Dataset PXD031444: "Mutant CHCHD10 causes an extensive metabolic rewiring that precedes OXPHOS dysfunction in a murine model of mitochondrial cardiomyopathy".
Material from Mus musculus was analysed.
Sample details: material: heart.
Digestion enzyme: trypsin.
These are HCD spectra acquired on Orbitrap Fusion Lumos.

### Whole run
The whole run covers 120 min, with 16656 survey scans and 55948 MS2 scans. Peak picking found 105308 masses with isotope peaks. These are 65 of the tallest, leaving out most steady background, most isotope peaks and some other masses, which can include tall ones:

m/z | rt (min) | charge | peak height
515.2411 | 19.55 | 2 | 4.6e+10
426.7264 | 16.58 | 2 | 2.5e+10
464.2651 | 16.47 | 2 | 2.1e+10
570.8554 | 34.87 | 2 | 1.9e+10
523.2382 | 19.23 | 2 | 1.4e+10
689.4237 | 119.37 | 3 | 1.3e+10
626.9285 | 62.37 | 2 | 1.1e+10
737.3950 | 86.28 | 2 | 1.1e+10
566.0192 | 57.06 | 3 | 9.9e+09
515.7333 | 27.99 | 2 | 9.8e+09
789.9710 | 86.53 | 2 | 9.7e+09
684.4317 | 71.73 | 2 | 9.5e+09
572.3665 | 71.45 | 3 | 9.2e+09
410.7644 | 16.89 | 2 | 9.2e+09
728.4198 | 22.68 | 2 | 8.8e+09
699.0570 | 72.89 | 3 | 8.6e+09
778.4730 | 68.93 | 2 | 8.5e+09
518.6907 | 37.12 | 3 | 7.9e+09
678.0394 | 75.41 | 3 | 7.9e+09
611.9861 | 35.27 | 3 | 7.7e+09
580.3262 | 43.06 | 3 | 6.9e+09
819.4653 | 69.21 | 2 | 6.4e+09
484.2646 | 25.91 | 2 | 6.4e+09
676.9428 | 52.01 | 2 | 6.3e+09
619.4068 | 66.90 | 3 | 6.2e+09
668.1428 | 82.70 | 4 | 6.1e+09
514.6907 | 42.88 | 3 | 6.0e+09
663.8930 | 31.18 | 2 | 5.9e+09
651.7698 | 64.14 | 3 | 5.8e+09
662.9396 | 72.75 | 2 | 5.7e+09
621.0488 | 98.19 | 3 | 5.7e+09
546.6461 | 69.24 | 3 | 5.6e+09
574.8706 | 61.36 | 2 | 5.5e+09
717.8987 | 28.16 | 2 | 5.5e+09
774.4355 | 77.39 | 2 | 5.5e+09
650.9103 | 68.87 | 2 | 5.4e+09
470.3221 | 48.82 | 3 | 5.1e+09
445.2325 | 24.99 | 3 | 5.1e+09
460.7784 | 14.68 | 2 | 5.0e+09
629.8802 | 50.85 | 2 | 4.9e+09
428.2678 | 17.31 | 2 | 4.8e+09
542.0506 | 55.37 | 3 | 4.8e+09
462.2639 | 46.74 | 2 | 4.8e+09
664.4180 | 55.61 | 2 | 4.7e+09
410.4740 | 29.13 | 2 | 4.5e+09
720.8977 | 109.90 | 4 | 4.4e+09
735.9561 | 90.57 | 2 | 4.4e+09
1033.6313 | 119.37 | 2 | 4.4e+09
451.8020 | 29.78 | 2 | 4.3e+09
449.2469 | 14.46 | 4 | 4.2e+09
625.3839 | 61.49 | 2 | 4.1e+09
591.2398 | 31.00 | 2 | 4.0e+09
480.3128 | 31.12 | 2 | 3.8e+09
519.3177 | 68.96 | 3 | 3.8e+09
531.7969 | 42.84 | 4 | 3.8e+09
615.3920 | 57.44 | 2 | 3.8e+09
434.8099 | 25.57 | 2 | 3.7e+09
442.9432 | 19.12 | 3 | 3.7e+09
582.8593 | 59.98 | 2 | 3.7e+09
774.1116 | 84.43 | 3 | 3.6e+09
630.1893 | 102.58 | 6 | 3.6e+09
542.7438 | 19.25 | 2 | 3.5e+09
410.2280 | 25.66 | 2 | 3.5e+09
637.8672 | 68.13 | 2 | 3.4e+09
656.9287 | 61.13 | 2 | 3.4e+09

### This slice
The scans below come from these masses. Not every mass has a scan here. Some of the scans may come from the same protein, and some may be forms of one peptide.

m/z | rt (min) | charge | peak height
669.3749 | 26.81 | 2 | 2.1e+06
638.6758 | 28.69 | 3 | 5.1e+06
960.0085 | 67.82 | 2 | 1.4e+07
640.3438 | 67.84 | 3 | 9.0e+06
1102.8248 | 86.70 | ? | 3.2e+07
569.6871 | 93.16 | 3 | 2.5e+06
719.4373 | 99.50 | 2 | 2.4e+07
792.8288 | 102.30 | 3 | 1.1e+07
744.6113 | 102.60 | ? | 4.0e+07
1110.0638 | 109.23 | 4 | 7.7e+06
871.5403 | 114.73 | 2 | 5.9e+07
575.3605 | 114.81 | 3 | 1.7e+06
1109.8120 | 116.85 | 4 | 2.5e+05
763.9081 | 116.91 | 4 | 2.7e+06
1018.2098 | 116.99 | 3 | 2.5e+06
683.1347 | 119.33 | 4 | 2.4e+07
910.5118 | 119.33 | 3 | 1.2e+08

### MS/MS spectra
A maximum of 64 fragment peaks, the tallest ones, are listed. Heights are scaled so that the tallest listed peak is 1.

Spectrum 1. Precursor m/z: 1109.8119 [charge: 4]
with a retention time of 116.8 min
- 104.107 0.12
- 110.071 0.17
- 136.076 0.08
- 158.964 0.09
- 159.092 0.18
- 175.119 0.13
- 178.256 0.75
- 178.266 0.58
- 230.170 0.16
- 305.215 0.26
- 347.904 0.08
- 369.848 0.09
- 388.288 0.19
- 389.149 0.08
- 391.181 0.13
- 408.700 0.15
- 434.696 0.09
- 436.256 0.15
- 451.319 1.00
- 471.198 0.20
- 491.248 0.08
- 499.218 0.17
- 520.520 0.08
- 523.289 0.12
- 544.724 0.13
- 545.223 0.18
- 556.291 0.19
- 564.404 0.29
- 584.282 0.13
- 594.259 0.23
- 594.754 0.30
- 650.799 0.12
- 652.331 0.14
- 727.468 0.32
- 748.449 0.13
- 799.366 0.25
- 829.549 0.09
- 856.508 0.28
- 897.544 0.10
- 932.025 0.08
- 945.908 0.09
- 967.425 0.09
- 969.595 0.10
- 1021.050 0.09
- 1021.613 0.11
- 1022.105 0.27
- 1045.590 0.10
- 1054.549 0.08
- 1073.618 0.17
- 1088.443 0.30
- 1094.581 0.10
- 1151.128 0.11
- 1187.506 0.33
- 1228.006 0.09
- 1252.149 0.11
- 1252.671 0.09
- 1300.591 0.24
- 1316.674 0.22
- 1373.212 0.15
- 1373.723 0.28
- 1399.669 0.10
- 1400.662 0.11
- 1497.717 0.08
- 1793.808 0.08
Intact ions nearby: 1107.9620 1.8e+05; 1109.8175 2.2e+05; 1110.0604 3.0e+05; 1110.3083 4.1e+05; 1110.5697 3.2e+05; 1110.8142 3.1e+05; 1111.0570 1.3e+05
Leading candidate: [TMTpro]-MSEM[Oxidation]C[Carbamidomethyl]EVLVYDSWEAEDPTK[TMTpro]VVEDIEYLK[TMTpro]
Posterior probability: 0.99
Matched peaks: 451.319: y1 | 564.404: y2 | 727.468: y3 | 856.508: y4 | 969.595: y5 | 1021.613: y12^2 | 436.256: b1 | 523.289: b2 | 652.331: b3 | 799.366: b4 | 1088.443: b6 | 1187.506: b7 | 1300.591: b8 | 1399.669: b9 | 389.149: int C[Carbamidomethyl]EV | 491.248: int LVYD | 829.549: int PTK[TMTpro]VV | 136.076: imm Y | 159.092: imm W | 305.215: intact tag | 1400.662: b9 M+1

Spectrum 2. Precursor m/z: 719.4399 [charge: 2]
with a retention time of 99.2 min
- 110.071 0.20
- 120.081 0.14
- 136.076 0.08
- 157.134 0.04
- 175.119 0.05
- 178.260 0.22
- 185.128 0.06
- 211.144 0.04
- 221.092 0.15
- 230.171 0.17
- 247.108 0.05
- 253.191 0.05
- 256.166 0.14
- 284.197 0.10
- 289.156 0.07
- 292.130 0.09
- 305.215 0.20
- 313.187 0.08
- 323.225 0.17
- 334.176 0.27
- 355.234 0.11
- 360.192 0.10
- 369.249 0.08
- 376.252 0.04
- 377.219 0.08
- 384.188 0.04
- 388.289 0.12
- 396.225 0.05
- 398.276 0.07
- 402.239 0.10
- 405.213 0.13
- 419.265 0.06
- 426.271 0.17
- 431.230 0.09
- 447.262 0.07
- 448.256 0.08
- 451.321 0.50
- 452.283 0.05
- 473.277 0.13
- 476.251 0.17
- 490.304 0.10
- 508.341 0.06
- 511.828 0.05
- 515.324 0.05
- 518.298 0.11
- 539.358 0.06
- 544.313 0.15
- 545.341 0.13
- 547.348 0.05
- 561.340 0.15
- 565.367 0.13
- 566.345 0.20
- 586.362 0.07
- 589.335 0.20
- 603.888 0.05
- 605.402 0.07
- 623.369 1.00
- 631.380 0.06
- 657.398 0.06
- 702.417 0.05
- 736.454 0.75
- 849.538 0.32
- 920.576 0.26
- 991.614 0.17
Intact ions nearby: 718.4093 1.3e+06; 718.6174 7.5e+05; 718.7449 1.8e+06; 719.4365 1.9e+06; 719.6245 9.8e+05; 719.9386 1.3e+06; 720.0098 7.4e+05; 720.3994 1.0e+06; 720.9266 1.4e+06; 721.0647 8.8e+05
Leading candidate: YGLLAAILGDK[TMTpro]
Posterior probability: 0.99
Matched peaks: 451.321: y1 | 566.345: y2 | 623.369: y3 | 736.454: y4 | 849.538: y5 | 920.576: y6 | 991.614: y7 | 221.092: b2 | 334.176: b3 | 447.262: b4 | 518.298: b5 | 589.335: b6 | 702.417: b7 | 419.265: a4 | 490.304: a5 | 561.340: a6 | 157.134: int LA-CO | 185.128: int LA | 256.166: int LAA | 284.197: int GLL | 355.234: int GLLA | 369.249: int LLAA | 136.076: imm Y | 305.215: intact tag

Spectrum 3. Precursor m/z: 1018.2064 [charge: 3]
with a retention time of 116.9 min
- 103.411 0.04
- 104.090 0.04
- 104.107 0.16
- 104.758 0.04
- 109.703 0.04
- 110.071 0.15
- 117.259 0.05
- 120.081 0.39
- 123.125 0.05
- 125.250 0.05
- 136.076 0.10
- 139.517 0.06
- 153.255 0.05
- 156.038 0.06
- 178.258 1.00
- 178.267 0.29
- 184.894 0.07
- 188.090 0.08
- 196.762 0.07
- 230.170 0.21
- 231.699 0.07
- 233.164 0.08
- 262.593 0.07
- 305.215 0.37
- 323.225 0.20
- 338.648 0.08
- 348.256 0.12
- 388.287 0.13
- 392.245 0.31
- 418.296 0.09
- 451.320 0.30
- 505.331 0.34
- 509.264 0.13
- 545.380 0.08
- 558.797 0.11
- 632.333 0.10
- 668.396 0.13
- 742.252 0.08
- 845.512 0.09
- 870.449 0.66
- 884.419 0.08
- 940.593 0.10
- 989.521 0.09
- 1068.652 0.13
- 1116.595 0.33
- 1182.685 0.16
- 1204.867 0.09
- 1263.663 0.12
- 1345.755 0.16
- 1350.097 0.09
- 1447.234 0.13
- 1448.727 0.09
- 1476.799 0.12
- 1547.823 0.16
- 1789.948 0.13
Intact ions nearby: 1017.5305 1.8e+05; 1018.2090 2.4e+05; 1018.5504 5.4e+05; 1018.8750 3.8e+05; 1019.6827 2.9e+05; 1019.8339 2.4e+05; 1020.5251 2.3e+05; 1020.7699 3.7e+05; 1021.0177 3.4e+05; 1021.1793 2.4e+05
Leading candidate: [TMTpro]-SIYSDFVFLEAMYNQGYIRK[TMTpro]
Posterior probability: 0.99
Matched peaks: 451.320: y1 | 940.593: y5 | 1068.652: y6 | 1182.685: y7 | 1345.755: y8 | 1476.799: y9 | 1547.823: y10 | 1789.948: y12 | 392.245: b1 | 505.331: b2 | 668.396: b3 | 870.449: b5 | 1116.595: b7 | 1263.663: b8 | 120.081: imm F | 136.076: imm Y | 305.215: intact tag

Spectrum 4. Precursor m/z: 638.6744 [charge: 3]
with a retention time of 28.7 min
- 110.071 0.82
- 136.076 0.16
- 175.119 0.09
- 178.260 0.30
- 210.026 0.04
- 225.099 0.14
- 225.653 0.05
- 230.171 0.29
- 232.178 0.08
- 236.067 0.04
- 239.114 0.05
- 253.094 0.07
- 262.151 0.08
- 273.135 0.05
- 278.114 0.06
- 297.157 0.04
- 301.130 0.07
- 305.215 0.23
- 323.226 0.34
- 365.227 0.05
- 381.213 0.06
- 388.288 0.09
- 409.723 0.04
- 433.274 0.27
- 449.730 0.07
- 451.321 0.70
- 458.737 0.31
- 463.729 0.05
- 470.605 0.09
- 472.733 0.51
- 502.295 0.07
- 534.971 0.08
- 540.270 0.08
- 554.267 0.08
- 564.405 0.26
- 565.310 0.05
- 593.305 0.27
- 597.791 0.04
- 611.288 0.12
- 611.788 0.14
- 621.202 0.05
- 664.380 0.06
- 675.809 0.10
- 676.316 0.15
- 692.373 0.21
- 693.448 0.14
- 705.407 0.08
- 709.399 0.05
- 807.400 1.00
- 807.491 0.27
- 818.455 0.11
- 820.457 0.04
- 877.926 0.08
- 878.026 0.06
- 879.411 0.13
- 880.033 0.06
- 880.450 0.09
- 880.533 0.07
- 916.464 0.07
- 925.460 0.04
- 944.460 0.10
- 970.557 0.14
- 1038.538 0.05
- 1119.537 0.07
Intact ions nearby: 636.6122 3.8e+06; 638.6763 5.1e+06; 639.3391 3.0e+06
Leading candidate: [TMTpro]-QC[Carbamidomethyl]VDHYNEIK[TMTpro]
Posterior probability: 0.99
Matched peaks: 451.321: y1 | 564.405: y2 | 693.448: y3 | 807.491: y4 | 970.557: y5 | 433.274: b1 | 593.305: b2 | 692.373: b3 | 807.400: b4 | 944.460: b5 | 472.733: b5^2 | 554.267: b6^2 | 611.288: b7^2 | 675.809: b8^2 | 463.729: b5-H2O^2 | 565.310: a2 | 664.380: a3 | 916.464: a5 | 225.099: int DH-CO | 253.094: int DH | 273.135: int HY-CO | 278.114: int YN | 301.130: int HY | 110.071: imm H | 136.076: imm Y | 305.215: intact tag | 611.788: b7^2 M+1 | 676.316: b8^2 M+1

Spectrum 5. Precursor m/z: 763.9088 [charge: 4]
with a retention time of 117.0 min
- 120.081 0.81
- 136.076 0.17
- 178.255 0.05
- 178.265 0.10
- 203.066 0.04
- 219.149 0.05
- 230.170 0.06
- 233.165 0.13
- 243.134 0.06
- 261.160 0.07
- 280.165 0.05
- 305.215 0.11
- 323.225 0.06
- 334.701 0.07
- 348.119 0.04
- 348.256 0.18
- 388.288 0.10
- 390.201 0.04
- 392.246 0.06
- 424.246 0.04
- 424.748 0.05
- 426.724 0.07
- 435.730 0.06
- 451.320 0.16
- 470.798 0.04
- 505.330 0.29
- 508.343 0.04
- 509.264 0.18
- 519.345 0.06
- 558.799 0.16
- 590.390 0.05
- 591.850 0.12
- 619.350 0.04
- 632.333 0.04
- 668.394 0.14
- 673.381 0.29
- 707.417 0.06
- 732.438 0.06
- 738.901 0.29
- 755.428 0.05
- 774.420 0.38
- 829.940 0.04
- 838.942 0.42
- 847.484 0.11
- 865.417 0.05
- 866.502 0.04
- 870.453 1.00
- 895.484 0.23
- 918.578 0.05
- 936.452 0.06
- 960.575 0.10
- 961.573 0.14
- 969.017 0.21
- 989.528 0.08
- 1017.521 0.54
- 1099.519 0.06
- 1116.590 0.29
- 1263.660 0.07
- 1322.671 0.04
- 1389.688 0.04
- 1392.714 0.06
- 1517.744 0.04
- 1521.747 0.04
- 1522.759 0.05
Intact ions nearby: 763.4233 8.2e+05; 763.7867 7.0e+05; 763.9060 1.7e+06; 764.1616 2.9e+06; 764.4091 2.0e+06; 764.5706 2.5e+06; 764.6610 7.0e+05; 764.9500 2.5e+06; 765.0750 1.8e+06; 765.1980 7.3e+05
The same neutral mass as scan 3, in a different charge state and at about the same time. Shared peaks include that scan's b1, b2, b3, b5, b7, b8 and y1.
Leading candidate: [TMTpro]-SIYSDFVFLEAMYNQGYIRK[TMTpro]
Posterior probability: 0.99
Matched peaks: 451.320: y1 | 470.798: y5^2 | 591.850: y7^2 | 673.381: y8^2 | 738.901: y9^2 | 774.420: y10^2 | 838.942: y11^2 | 895.484: y12^2 | 969.017: y13^2 | 392.246: b1 | 505.330: b2 | 668.394: b3 | 755.428: b4 | 870.453: b5 | 1017.521: b6 | 1116.590: b7 | 1263.660: b8 | 590.390: y2-NH3 | 829.940: y11-H2O^2 | 1322.671: y19-NH3^2 | 989.528: a6 | 203.066: int SD | 233.165: int FL-CO | 243.134: int LE | 261.160: int FL | 390.201: int FLE | 120.081: imm F | 136.076: imm Y | 305.215: intact tag

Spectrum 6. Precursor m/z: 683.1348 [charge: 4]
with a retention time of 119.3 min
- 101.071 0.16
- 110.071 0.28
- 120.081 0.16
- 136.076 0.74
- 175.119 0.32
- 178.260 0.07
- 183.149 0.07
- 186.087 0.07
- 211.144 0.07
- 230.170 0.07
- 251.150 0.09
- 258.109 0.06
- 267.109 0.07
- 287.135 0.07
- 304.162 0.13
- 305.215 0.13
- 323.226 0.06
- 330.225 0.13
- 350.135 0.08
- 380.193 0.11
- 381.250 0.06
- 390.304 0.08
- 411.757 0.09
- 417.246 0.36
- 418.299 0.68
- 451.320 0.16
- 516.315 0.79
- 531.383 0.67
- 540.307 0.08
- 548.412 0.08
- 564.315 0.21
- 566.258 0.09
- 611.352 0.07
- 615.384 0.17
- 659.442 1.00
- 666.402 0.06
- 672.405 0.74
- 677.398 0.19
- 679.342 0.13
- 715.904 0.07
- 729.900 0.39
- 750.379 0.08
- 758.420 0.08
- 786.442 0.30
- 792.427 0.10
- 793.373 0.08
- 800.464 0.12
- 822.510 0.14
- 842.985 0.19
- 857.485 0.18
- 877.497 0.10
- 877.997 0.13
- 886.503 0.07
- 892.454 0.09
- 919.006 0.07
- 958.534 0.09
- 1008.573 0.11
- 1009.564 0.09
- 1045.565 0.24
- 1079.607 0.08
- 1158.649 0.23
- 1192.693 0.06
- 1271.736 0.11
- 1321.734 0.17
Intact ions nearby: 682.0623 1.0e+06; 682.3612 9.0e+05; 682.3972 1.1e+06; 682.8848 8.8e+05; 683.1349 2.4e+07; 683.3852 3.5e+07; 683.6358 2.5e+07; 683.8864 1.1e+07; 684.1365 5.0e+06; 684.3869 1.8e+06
Leading candidate: [TMTpro]-LLQYADALEHLLSTGQGVVLER
Posterior probability: 0.99
Matched peaks: 175.119: y1 | 304.162: y2 | 417.246: y3 | 516.315: y4 | 615.384: y5 | 672.405: y6 | 800.464: y7 | 857.485: y8 | 958.534: y9 | 1045.565: y10 | 1158.649: y11 | 1271.736: y12 | 418.299: b1 | 531.383: b2 | 659.442: b3 | 822.510: b4 | 1008.573: b6 | 1079.607: b7 | 1192.693: b8 | 1321.734: b9 | 729.900: b10^2 | 786.442: b11^2 | 842.985: b12^2 | 886.503: b13^2 | 287.135: y2-NH3 | 877.497: b13-H2O^2 | 390.304: a1 | 186.087: int GQ | 251.150: int HL | 258.109: int ADA | 267.109: int EH | 350.135: int YAD | 380.193: int LEH | 101.071: imm Q | 110.071: imm H | 136.076: imm Y | 305.215: intact tag | 877.997: b13-H2O^2 M+1

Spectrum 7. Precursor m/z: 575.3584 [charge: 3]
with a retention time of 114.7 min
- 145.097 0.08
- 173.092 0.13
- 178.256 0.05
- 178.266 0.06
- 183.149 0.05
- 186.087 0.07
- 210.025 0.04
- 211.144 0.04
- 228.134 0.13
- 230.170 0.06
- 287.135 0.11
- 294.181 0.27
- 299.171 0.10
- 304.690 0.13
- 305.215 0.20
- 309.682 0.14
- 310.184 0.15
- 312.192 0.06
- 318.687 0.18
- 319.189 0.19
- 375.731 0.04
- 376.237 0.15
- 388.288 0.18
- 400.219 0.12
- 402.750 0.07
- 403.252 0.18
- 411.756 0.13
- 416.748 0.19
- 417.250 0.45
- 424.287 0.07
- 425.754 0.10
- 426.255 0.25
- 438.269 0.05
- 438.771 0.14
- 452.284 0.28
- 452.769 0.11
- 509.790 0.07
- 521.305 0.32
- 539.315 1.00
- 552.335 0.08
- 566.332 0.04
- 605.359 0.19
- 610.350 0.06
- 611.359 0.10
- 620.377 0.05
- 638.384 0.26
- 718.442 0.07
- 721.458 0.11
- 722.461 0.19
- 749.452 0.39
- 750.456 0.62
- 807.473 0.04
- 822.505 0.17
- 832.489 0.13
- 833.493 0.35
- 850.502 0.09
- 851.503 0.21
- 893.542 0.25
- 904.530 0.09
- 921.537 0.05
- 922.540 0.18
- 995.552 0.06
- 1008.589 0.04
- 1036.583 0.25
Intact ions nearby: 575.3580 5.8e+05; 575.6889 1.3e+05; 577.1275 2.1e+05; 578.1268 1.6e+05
Leading candidate: [TMTpro]-YGLLAAILGD[Dehydrated]K[TMTpro]
Posterior probability: 0.40
Matched peaks: 605.359: y3 | 718.442: y4 | 638.384: b3 | 822.505: b5 | 893.542: b6 | 294.181: y3-H2O^2 | 620.377: b3-H2O | 305.215: intact tag

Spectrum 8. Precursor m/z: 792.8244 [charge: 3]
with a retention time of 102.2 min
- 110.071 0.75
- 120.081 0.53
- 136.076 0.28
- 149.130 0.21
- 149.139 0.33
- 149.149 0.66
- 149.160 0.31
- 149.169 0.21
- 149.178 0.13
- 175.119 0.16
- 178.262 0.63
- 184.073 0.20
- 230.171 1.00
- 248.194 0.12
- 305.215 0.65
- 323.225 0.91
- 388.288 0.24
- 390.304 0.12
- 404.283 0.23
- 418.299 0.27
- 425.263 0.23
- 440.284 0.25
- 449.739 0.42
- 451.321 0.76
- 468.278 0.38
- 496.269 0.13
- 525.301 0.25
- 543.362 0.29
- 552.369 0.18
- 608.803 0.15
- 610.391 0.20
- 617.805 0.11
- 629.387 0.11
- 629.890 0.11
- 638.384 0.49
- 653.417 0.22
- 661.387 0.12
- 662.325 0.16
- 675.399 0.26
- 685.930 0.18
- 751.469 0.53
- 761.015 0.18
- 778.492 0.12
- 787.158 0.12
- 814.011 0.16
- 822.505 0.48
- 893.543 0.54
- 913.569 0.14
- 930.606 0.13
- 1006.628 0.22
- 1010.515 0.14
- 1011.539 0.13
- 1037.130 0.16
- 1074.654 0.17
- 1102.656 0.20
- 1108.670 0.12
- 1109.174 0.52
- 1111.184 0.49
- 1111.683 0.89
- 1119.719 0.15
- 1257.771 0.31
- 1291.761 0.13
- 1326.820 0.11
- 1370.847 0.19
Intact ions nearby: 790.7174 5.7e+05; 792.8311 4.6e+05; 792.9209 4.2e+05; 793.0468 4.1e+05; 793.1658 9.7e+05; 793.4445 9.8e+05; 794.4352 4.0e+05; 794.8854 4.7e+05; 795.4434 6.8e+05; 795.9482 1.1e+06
Leading candidate: [TMTpro]-YGLLAAILGDK[TMTpro]TTK[TMTpro]
Posterior probability: 0.90
Matched peaks: 451.321: y1 | 552.369: y2 | 653.417: y3 | 543.362: y4^2 | 1257.771: y6 | 629.387: y6^2 | 1370.847: y7 | 685.930: y7^2 | 468.278: b1 | 525.301: b2 | 638.384: b3 | 751.469: b4 | 822.505: b5 | 893.543: b6 | 1006.628: b7 | 1119.719: b8 | 1291.761: b10 | 440.284: a1 | 610.391: a3 | 787.158: precursor-NH3^3 | 136.076: imm Y | 305.215: intact tag | 629.890: y6^2 M+1

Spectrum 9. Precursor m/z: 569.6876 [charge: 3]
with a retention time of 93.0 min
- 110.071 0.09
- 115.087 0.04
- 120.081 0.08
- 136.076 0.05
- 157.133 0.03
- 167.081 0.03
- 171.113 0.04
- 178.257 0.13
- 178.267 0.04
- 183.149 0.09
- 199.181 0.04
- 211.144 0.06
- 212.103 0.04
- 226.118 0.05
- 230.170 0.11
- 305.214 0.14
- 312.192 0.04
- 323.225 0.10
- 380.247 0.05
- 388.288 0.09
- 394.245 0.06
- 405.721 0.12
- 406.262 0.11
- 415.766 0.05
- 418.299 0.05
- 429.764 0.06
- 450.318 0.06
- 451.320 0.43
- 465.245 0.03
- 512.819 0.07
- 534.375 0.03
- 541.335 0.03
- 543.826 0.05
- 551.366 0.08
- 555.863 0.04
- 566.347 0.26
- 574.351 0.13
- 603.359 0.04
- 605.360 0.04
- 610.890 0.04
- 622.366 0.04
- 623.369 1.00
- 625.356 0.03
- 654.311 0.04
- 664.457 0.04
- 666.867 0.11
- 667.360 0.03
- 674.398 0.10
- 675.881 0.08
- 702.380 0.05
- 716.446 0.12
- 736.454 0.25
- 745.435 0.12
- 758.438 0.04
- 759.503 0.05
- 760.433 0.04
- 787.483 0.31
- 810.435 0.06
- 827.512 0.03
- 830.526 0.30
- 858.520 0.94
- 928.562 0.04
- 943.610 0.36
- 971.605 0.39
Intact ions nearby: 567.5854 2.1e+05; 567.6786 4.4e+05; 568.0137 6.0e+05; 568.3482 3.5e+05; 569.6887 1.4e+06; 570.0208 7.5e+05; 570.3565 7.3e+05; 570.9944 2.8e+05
Relative to scan 2, this peptide measures about 269.18 Da heavier. Recurring here: that scan's y1, y2, y3 and y4. Shifted by that mass: that scan's b3 to 603.359 (b5 here), b4 to 716.446 (b6 here), b5 to 787.483 (b7 here), b6 to 858.520 (b8 here), b7 to 971.605 (b9 here).
Leading candidate: LRYGLLAAILGDK[TMTpro]
Posterior probability: 0.99
Matched peaks: 451.320: y1 | 566.347: y2 | 623.369: y3 | 312.192: y3^2 | 736.454: y4 | 603.359: b5 | 716.446: b6 | 787.483: b7 | 394.245: b7^2 | 858.520: b8 | 429.764: b8^2 | 971.605: b9 | 605.360: y3-H2O | 830.526: a8 | 943.610: a9 | 171.113: int GL | 136.076: imm Y | 305.214: intact tag

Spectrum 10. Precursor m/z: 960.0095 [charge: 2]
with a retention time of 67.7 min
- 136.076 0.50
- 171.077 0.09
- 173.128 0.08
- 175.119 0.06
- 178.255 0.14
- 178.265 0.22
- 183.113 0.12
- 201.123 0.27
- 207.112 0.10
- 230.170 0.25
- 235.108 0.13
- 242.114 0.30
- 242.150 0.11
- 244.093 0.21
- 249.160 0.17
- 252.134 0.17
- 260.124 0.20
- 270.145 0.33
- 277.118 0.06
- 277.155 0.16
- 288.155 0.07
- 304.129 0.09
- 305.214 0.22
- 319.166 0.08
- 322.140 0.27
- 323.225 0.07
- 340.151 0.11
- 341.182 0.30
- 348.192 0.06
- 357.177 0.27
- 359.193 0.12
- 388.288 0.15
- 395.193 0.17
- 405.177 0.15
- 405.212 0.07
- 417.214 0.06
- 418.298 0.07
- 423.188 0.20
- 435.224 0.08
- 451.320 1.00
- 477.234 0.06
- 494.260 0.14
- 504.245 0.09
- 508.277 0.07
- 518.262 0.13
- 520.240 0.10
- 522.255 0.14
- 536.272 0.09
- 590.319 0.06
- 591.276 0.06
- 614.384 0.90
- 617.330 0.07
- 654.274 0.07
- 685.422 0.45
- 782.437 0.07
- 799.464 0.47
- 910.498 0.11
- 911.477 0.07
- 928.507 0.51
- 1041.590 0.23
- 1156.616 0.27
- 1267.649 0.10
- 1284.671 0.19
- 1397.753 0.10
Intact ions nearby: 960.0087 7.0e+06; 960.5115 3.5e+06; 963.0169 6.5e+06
Leading candidate: VTSAYLQDIENAYK[TMTpro]
Posterior probability: 0.99
Matched peaks: 451.320: y1 | 614.384: y2 | 685.422: y3 | 799.464: y4 | 928.507: y5 | 1041.590: y6 | 1156.616: y7 | 1284.671: y8 | 1397.753: y9 | 201.123: b2 | 288.155: b3 | 359.193: b4 | 522.255: b5 | 782.437: y4-NH3 | 910.498: y5-H2O | 911.477: y5-NH3 | 1267.649: y8-NH3 | 183.113: b2-H2O | 270.145: b3-H2O | 341.182: b4-H2O | 504.245: b5-H2O | 617.330: b6-H2O | 173.128: a2 | 494.260: a5 | 207.112: int AY-CO | 235.108: int AY | 242.114: int TSA-H2O | 242.150: int LQ | 244.093: int QD | 249.160: int YL-CO | 260.124: int TSA | 277.155: int YL | 304.129: int SAY-H2O | 322.140: int SAY | 348.192: int AYL | 357.177: int LQD | 405.212: int YLQ | 423.188: int TSAY | 435.224: int SAYL | 520.240: int YLQD | 136.076: imm Y | 305.214: intact tag

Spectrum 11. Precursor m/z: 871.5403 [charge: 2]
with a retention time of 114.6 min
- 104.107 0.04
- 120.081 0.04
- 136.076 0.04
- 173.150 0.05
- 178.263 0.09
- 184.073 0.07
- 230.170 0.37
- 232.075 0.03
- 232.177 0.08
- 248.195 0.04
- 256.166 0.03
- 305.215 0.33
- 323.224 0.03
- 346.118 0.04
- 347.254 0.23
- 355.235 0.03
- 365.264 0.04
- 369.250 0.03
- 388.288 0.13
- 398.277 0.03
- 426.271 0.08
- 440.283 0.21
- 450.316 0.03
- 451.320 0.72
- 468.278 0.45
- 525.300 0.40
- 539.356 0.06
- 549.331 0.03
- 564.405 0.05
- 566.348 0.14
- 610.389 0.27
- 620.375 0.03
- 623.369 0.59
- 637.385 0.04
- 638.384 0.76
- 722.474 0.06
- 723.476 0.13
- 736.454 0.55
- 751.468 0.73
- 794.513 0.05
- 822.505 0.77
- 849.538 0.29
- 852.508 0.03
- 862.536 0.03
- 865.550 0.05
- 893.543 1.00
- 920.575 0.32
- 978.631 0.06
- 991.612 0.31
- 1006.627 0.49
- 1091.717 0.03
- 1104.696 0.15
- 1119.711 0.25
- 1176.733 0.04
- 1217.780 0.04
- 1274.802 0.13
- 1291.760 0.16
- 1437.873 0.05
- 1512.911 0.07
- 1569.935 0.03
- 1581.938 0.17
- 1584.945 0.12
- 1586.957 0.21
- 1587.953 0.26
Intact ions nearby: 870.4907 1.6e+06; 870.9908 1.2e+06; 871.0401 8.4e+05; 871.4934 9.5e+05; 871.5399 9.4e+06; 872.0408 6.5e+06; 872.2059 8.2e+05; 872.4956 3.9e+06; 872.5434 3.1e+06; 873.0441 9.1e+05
Relative to scan 2, the neutral mass is about 304.20 Da heavier. Recurring here: that scan's y1, y2, y3, y4, y5, y6 and y7. Shifted by that mass: scan 2's b2 to 525.300, b3 to 638.384, b4 to 751.468, b5 to 822.505, b6 to 893.543.
Leading candidate: [TMTpro]-YGLLAAILGDK[TMTpro]
Posterior probability: 0.99
Matched peaks: 451.320: y1 | 566.348: y2 | 623.369: y3 | 736.454: y4 | 849.538: y5 | 920.575: y6 | 991.612: y7 | 1104.696: y8 | 1217.780: y9 | 1274.802: y10 | 468.278: b1 | 525.300: b2 | 638.384: b3 | 751.468: b4 | 822.505: b5 | 893.543: b6 | 1006.627: b7 | 1119.711: b8 | 1176.733: b9 | 1291.760: b10 | 620.375: b3-H2O | 440.283: a1 | 610.389: a3 | 723.476: a4 | 794.513: a5 | 865.550: a6 | 978.631: a7 | 1091.717: a8 | 862.536: precursor-H2O^2 | 256.166: int LAA | 355.235: int GLLA | 369.250: int LLAA | 136.076: imm Y | 305.215: intact tag

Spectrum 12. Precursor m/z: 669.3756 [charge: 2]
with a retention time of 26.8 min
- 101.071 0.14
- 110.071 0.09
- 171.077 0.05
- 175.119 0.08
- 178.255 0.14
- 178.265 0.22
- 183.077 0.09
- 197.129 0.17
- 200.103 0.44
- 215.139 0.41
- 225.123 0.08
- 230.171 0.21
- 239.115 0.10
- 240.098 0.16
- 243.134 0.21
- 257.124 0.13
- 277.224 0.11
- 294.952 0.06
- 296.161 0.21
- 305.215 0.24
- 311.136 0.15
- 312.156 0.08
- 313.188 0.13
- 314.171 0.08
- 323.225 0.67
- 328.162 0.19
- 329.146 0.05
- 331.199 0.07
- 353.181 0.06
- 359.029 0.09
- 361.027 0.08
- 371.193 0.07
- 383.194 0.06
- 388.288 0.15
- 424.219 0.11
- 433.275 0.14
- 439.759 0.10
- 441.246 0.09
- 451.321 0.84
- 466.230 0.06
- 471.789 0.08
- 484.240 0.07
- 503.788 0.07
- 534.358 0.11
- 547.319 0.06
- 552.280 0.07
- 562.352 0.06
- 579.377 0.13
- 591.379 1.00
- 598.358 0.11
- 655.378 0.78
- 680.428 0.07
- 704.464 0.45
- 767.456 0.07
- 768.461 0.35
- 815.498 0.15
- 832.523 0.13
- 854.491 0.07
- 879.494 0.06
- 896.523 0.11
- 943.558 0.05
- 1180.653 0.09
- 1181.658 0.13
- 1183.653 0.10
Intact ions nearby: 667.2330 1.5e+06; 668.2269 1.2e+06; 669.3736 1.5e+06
Leading candidate: EIAQQLGM[Oxidation]K[TMTpro]
Posterior probability: 0.99
Matched peaks: 451.321: y1 | 598.358: y2 | 655.378: y3 | 768.461: y4 | 896.523: y5 | 243.134: b2 | 314.171: b3 | 534.358: y2-CH4SO | 591.379: y3-CH4SO | 704.464: y4-CH4SO | 832.523: y5-CH4SO | 879.494: y5-NH3 | 225.123: b2-H2O | 296.161: b3-H2O | 424.219: b4-H2O | 552.280: b5-H2O | 215.139: a2 | 313.188: int IAQ | 328.162: int AQQ | 441.246: int IAQQ | 101.071: imm Q | 305.215: intact tag

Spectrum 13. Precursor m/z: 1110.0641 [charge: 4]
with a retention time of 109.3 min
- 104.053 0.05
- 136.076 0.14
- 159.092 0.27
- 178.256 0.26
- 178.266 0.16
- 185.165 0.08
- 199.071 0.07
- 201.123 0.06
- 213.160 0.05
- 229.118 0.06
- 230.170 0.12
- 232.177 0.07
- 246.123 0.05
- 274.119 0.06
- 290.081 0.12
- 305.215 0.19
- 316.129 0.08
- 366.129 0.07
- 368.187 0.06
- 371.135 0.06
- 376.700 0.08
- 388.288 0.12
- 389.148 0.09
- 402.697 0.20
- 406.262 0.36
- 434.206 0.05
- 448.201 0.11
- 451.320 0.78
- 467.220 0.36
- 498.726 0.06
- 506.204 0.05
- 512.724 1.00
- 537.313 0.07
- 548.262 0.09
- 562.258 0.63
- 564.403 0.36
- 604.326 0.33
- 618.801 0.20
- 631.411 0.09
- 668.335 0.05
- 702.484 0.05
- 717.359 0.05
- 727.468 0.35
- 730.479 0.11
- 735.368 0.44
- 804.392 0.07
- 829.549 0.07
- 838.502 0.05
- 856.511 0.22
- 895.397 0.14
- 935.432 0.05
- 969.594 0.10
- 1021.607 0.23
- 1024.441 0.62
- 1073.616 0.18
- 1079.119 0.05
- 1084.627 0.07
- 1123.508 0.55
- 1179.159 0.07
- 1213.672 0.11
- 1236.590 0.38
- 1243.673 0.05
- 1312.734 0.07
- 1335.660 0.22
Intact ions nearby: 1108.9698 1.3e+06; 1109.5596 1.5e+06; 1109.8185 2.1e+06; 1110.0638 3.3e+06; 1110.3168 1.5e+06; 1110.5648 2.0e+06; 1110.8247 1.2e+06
Leading candidate: [TMTpro]-M[Oxidation]SEMC[Carbamidomethyl]EVLVYDSWEAEDPTK[TMTpro]VVEDIEYLK[TMTpro] at M+1
Posterior probability: 0.70
Other possibilities: [TMTpro]-MSEM[Oxidation]C[Carbamidomethyl]EVLVYDSWEAEDPTK[TMTpro]VVEDIEYLK[TMTpro] at M+1 - 0.15
The site of the modification is ambiguous.
Matched peaks (top candidate): 451.320: y1 | 564.403: y2 | 727.468: y3 | 856.511: y4 | 969.594: y5 | 1084.627: y6 | 1213.672: y7 | 1312.734: y8 | 1021.607: y12^2 | 1079.119: y13^2 | 1179.159: y15^2 | 1243.673: y16^2 | 838.502: y4-H2O | 604.326: b3-CH4SO | 735.368: b4-CH4SO | 895.397: b5-CH4SO | 1024.441: b6-CH4SO | 1123.508: b7-CH4SO | 1236.590: b8-CH4SO | 1335.660: b9-CH4SO | 366.129: int YDS | 389.148: int C[Carbamidomethyl]EV | 631.411: int PTK[TMTpro] | 730.479: int PTK[TMTpro]V | 829.549: int PTK[TMTpro]VV | 104.053: imm M | 136.076: imm Y | 159.092: imm W | 305.215: intact tag

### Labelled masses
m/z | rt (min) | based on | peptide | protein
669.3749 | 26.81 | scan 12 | EIAQQLGM[Oxidation]K[TMTpro] | Ndufa10
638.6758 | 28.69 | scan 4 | [TMTpro]-QC[Carbamidomethyl]VDHYNEIK[TMTpro] | Ndufa10
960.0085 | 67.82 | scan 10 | VTSAYLQDIENAYK[TMTpro] | Ndufa10
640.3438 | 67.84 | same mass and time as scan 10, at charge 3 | VTSAYLQDIENAYK[TMTpro] | Ndufa10
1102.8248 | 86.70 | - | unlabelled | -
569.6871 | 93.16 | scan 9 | LRYGLLAAILGDK[TMTpro] | Ndufa10
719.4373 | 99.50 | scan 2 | YGLLAAILGDK[TMTpro] | Ndufa10
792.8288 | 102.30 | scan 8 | [TMTpro]-YGLLAAILGDK[TMTpro]TTK[TMTpro] | Ndufa10
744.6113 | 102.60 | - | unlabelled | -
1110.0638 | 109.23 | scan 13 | [TMTpro]-M[Oxidation]SEMC[Carbamidomethyl]EVLVYDSWEAEDPTK[TMTpro]VVEDIEYLK[TMTpro] at M+1 (site uncertain) | Ndufa10
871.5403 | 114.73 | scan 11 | [TMTpro]-YGLLAAILGDK[TMTpro] | Ndufa10
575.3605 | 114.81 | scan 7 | [TMTpro]-YGLLAAILGD[Dehydrated]K[TMTpro] (only a guess) | Ndufa10, if the peptide is right
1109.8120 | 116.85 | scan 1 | [TMTpro]-MSEM[Oxidation]C[Carbamidomethyl]EVLVYDSWEAEDPTK[TMTpro]VVEDIEYLK[TMTpro] | Ndufa10
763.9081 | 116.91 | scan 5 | [TMTpro]-SIYSDFVFLEAMYNQGYIRK[TMTpro] | Ndufa10
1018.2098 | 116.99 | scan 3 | [TMTpro]-SIYSDFVFLEAMYNQGYIRK[TMTpro] | Ndufa10
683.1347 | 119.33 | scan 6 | [TMTpro]-LLQYADALEHLLSTGQGVVLER | Ndufa10
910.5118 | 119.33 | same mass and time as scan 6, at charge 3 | [TMTpro]-LLQYADALEHLLSTGQGVVLER | Ndufa10

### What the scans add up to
- Scans 1, 2, 3, 4, 5, 6, 8, 9, 10, 11, 12 and 13: 9 peptides of NADH dehydrogenase [ubiquinone] 1 alpha subcomplex subunit 10, mitochondrial (Ndufa10, Q99LC3). These scans cover residues 36-51, 76-84, 140-191, 229-242 and 249-277 of its 355 residues. Scan 7 may belong here too.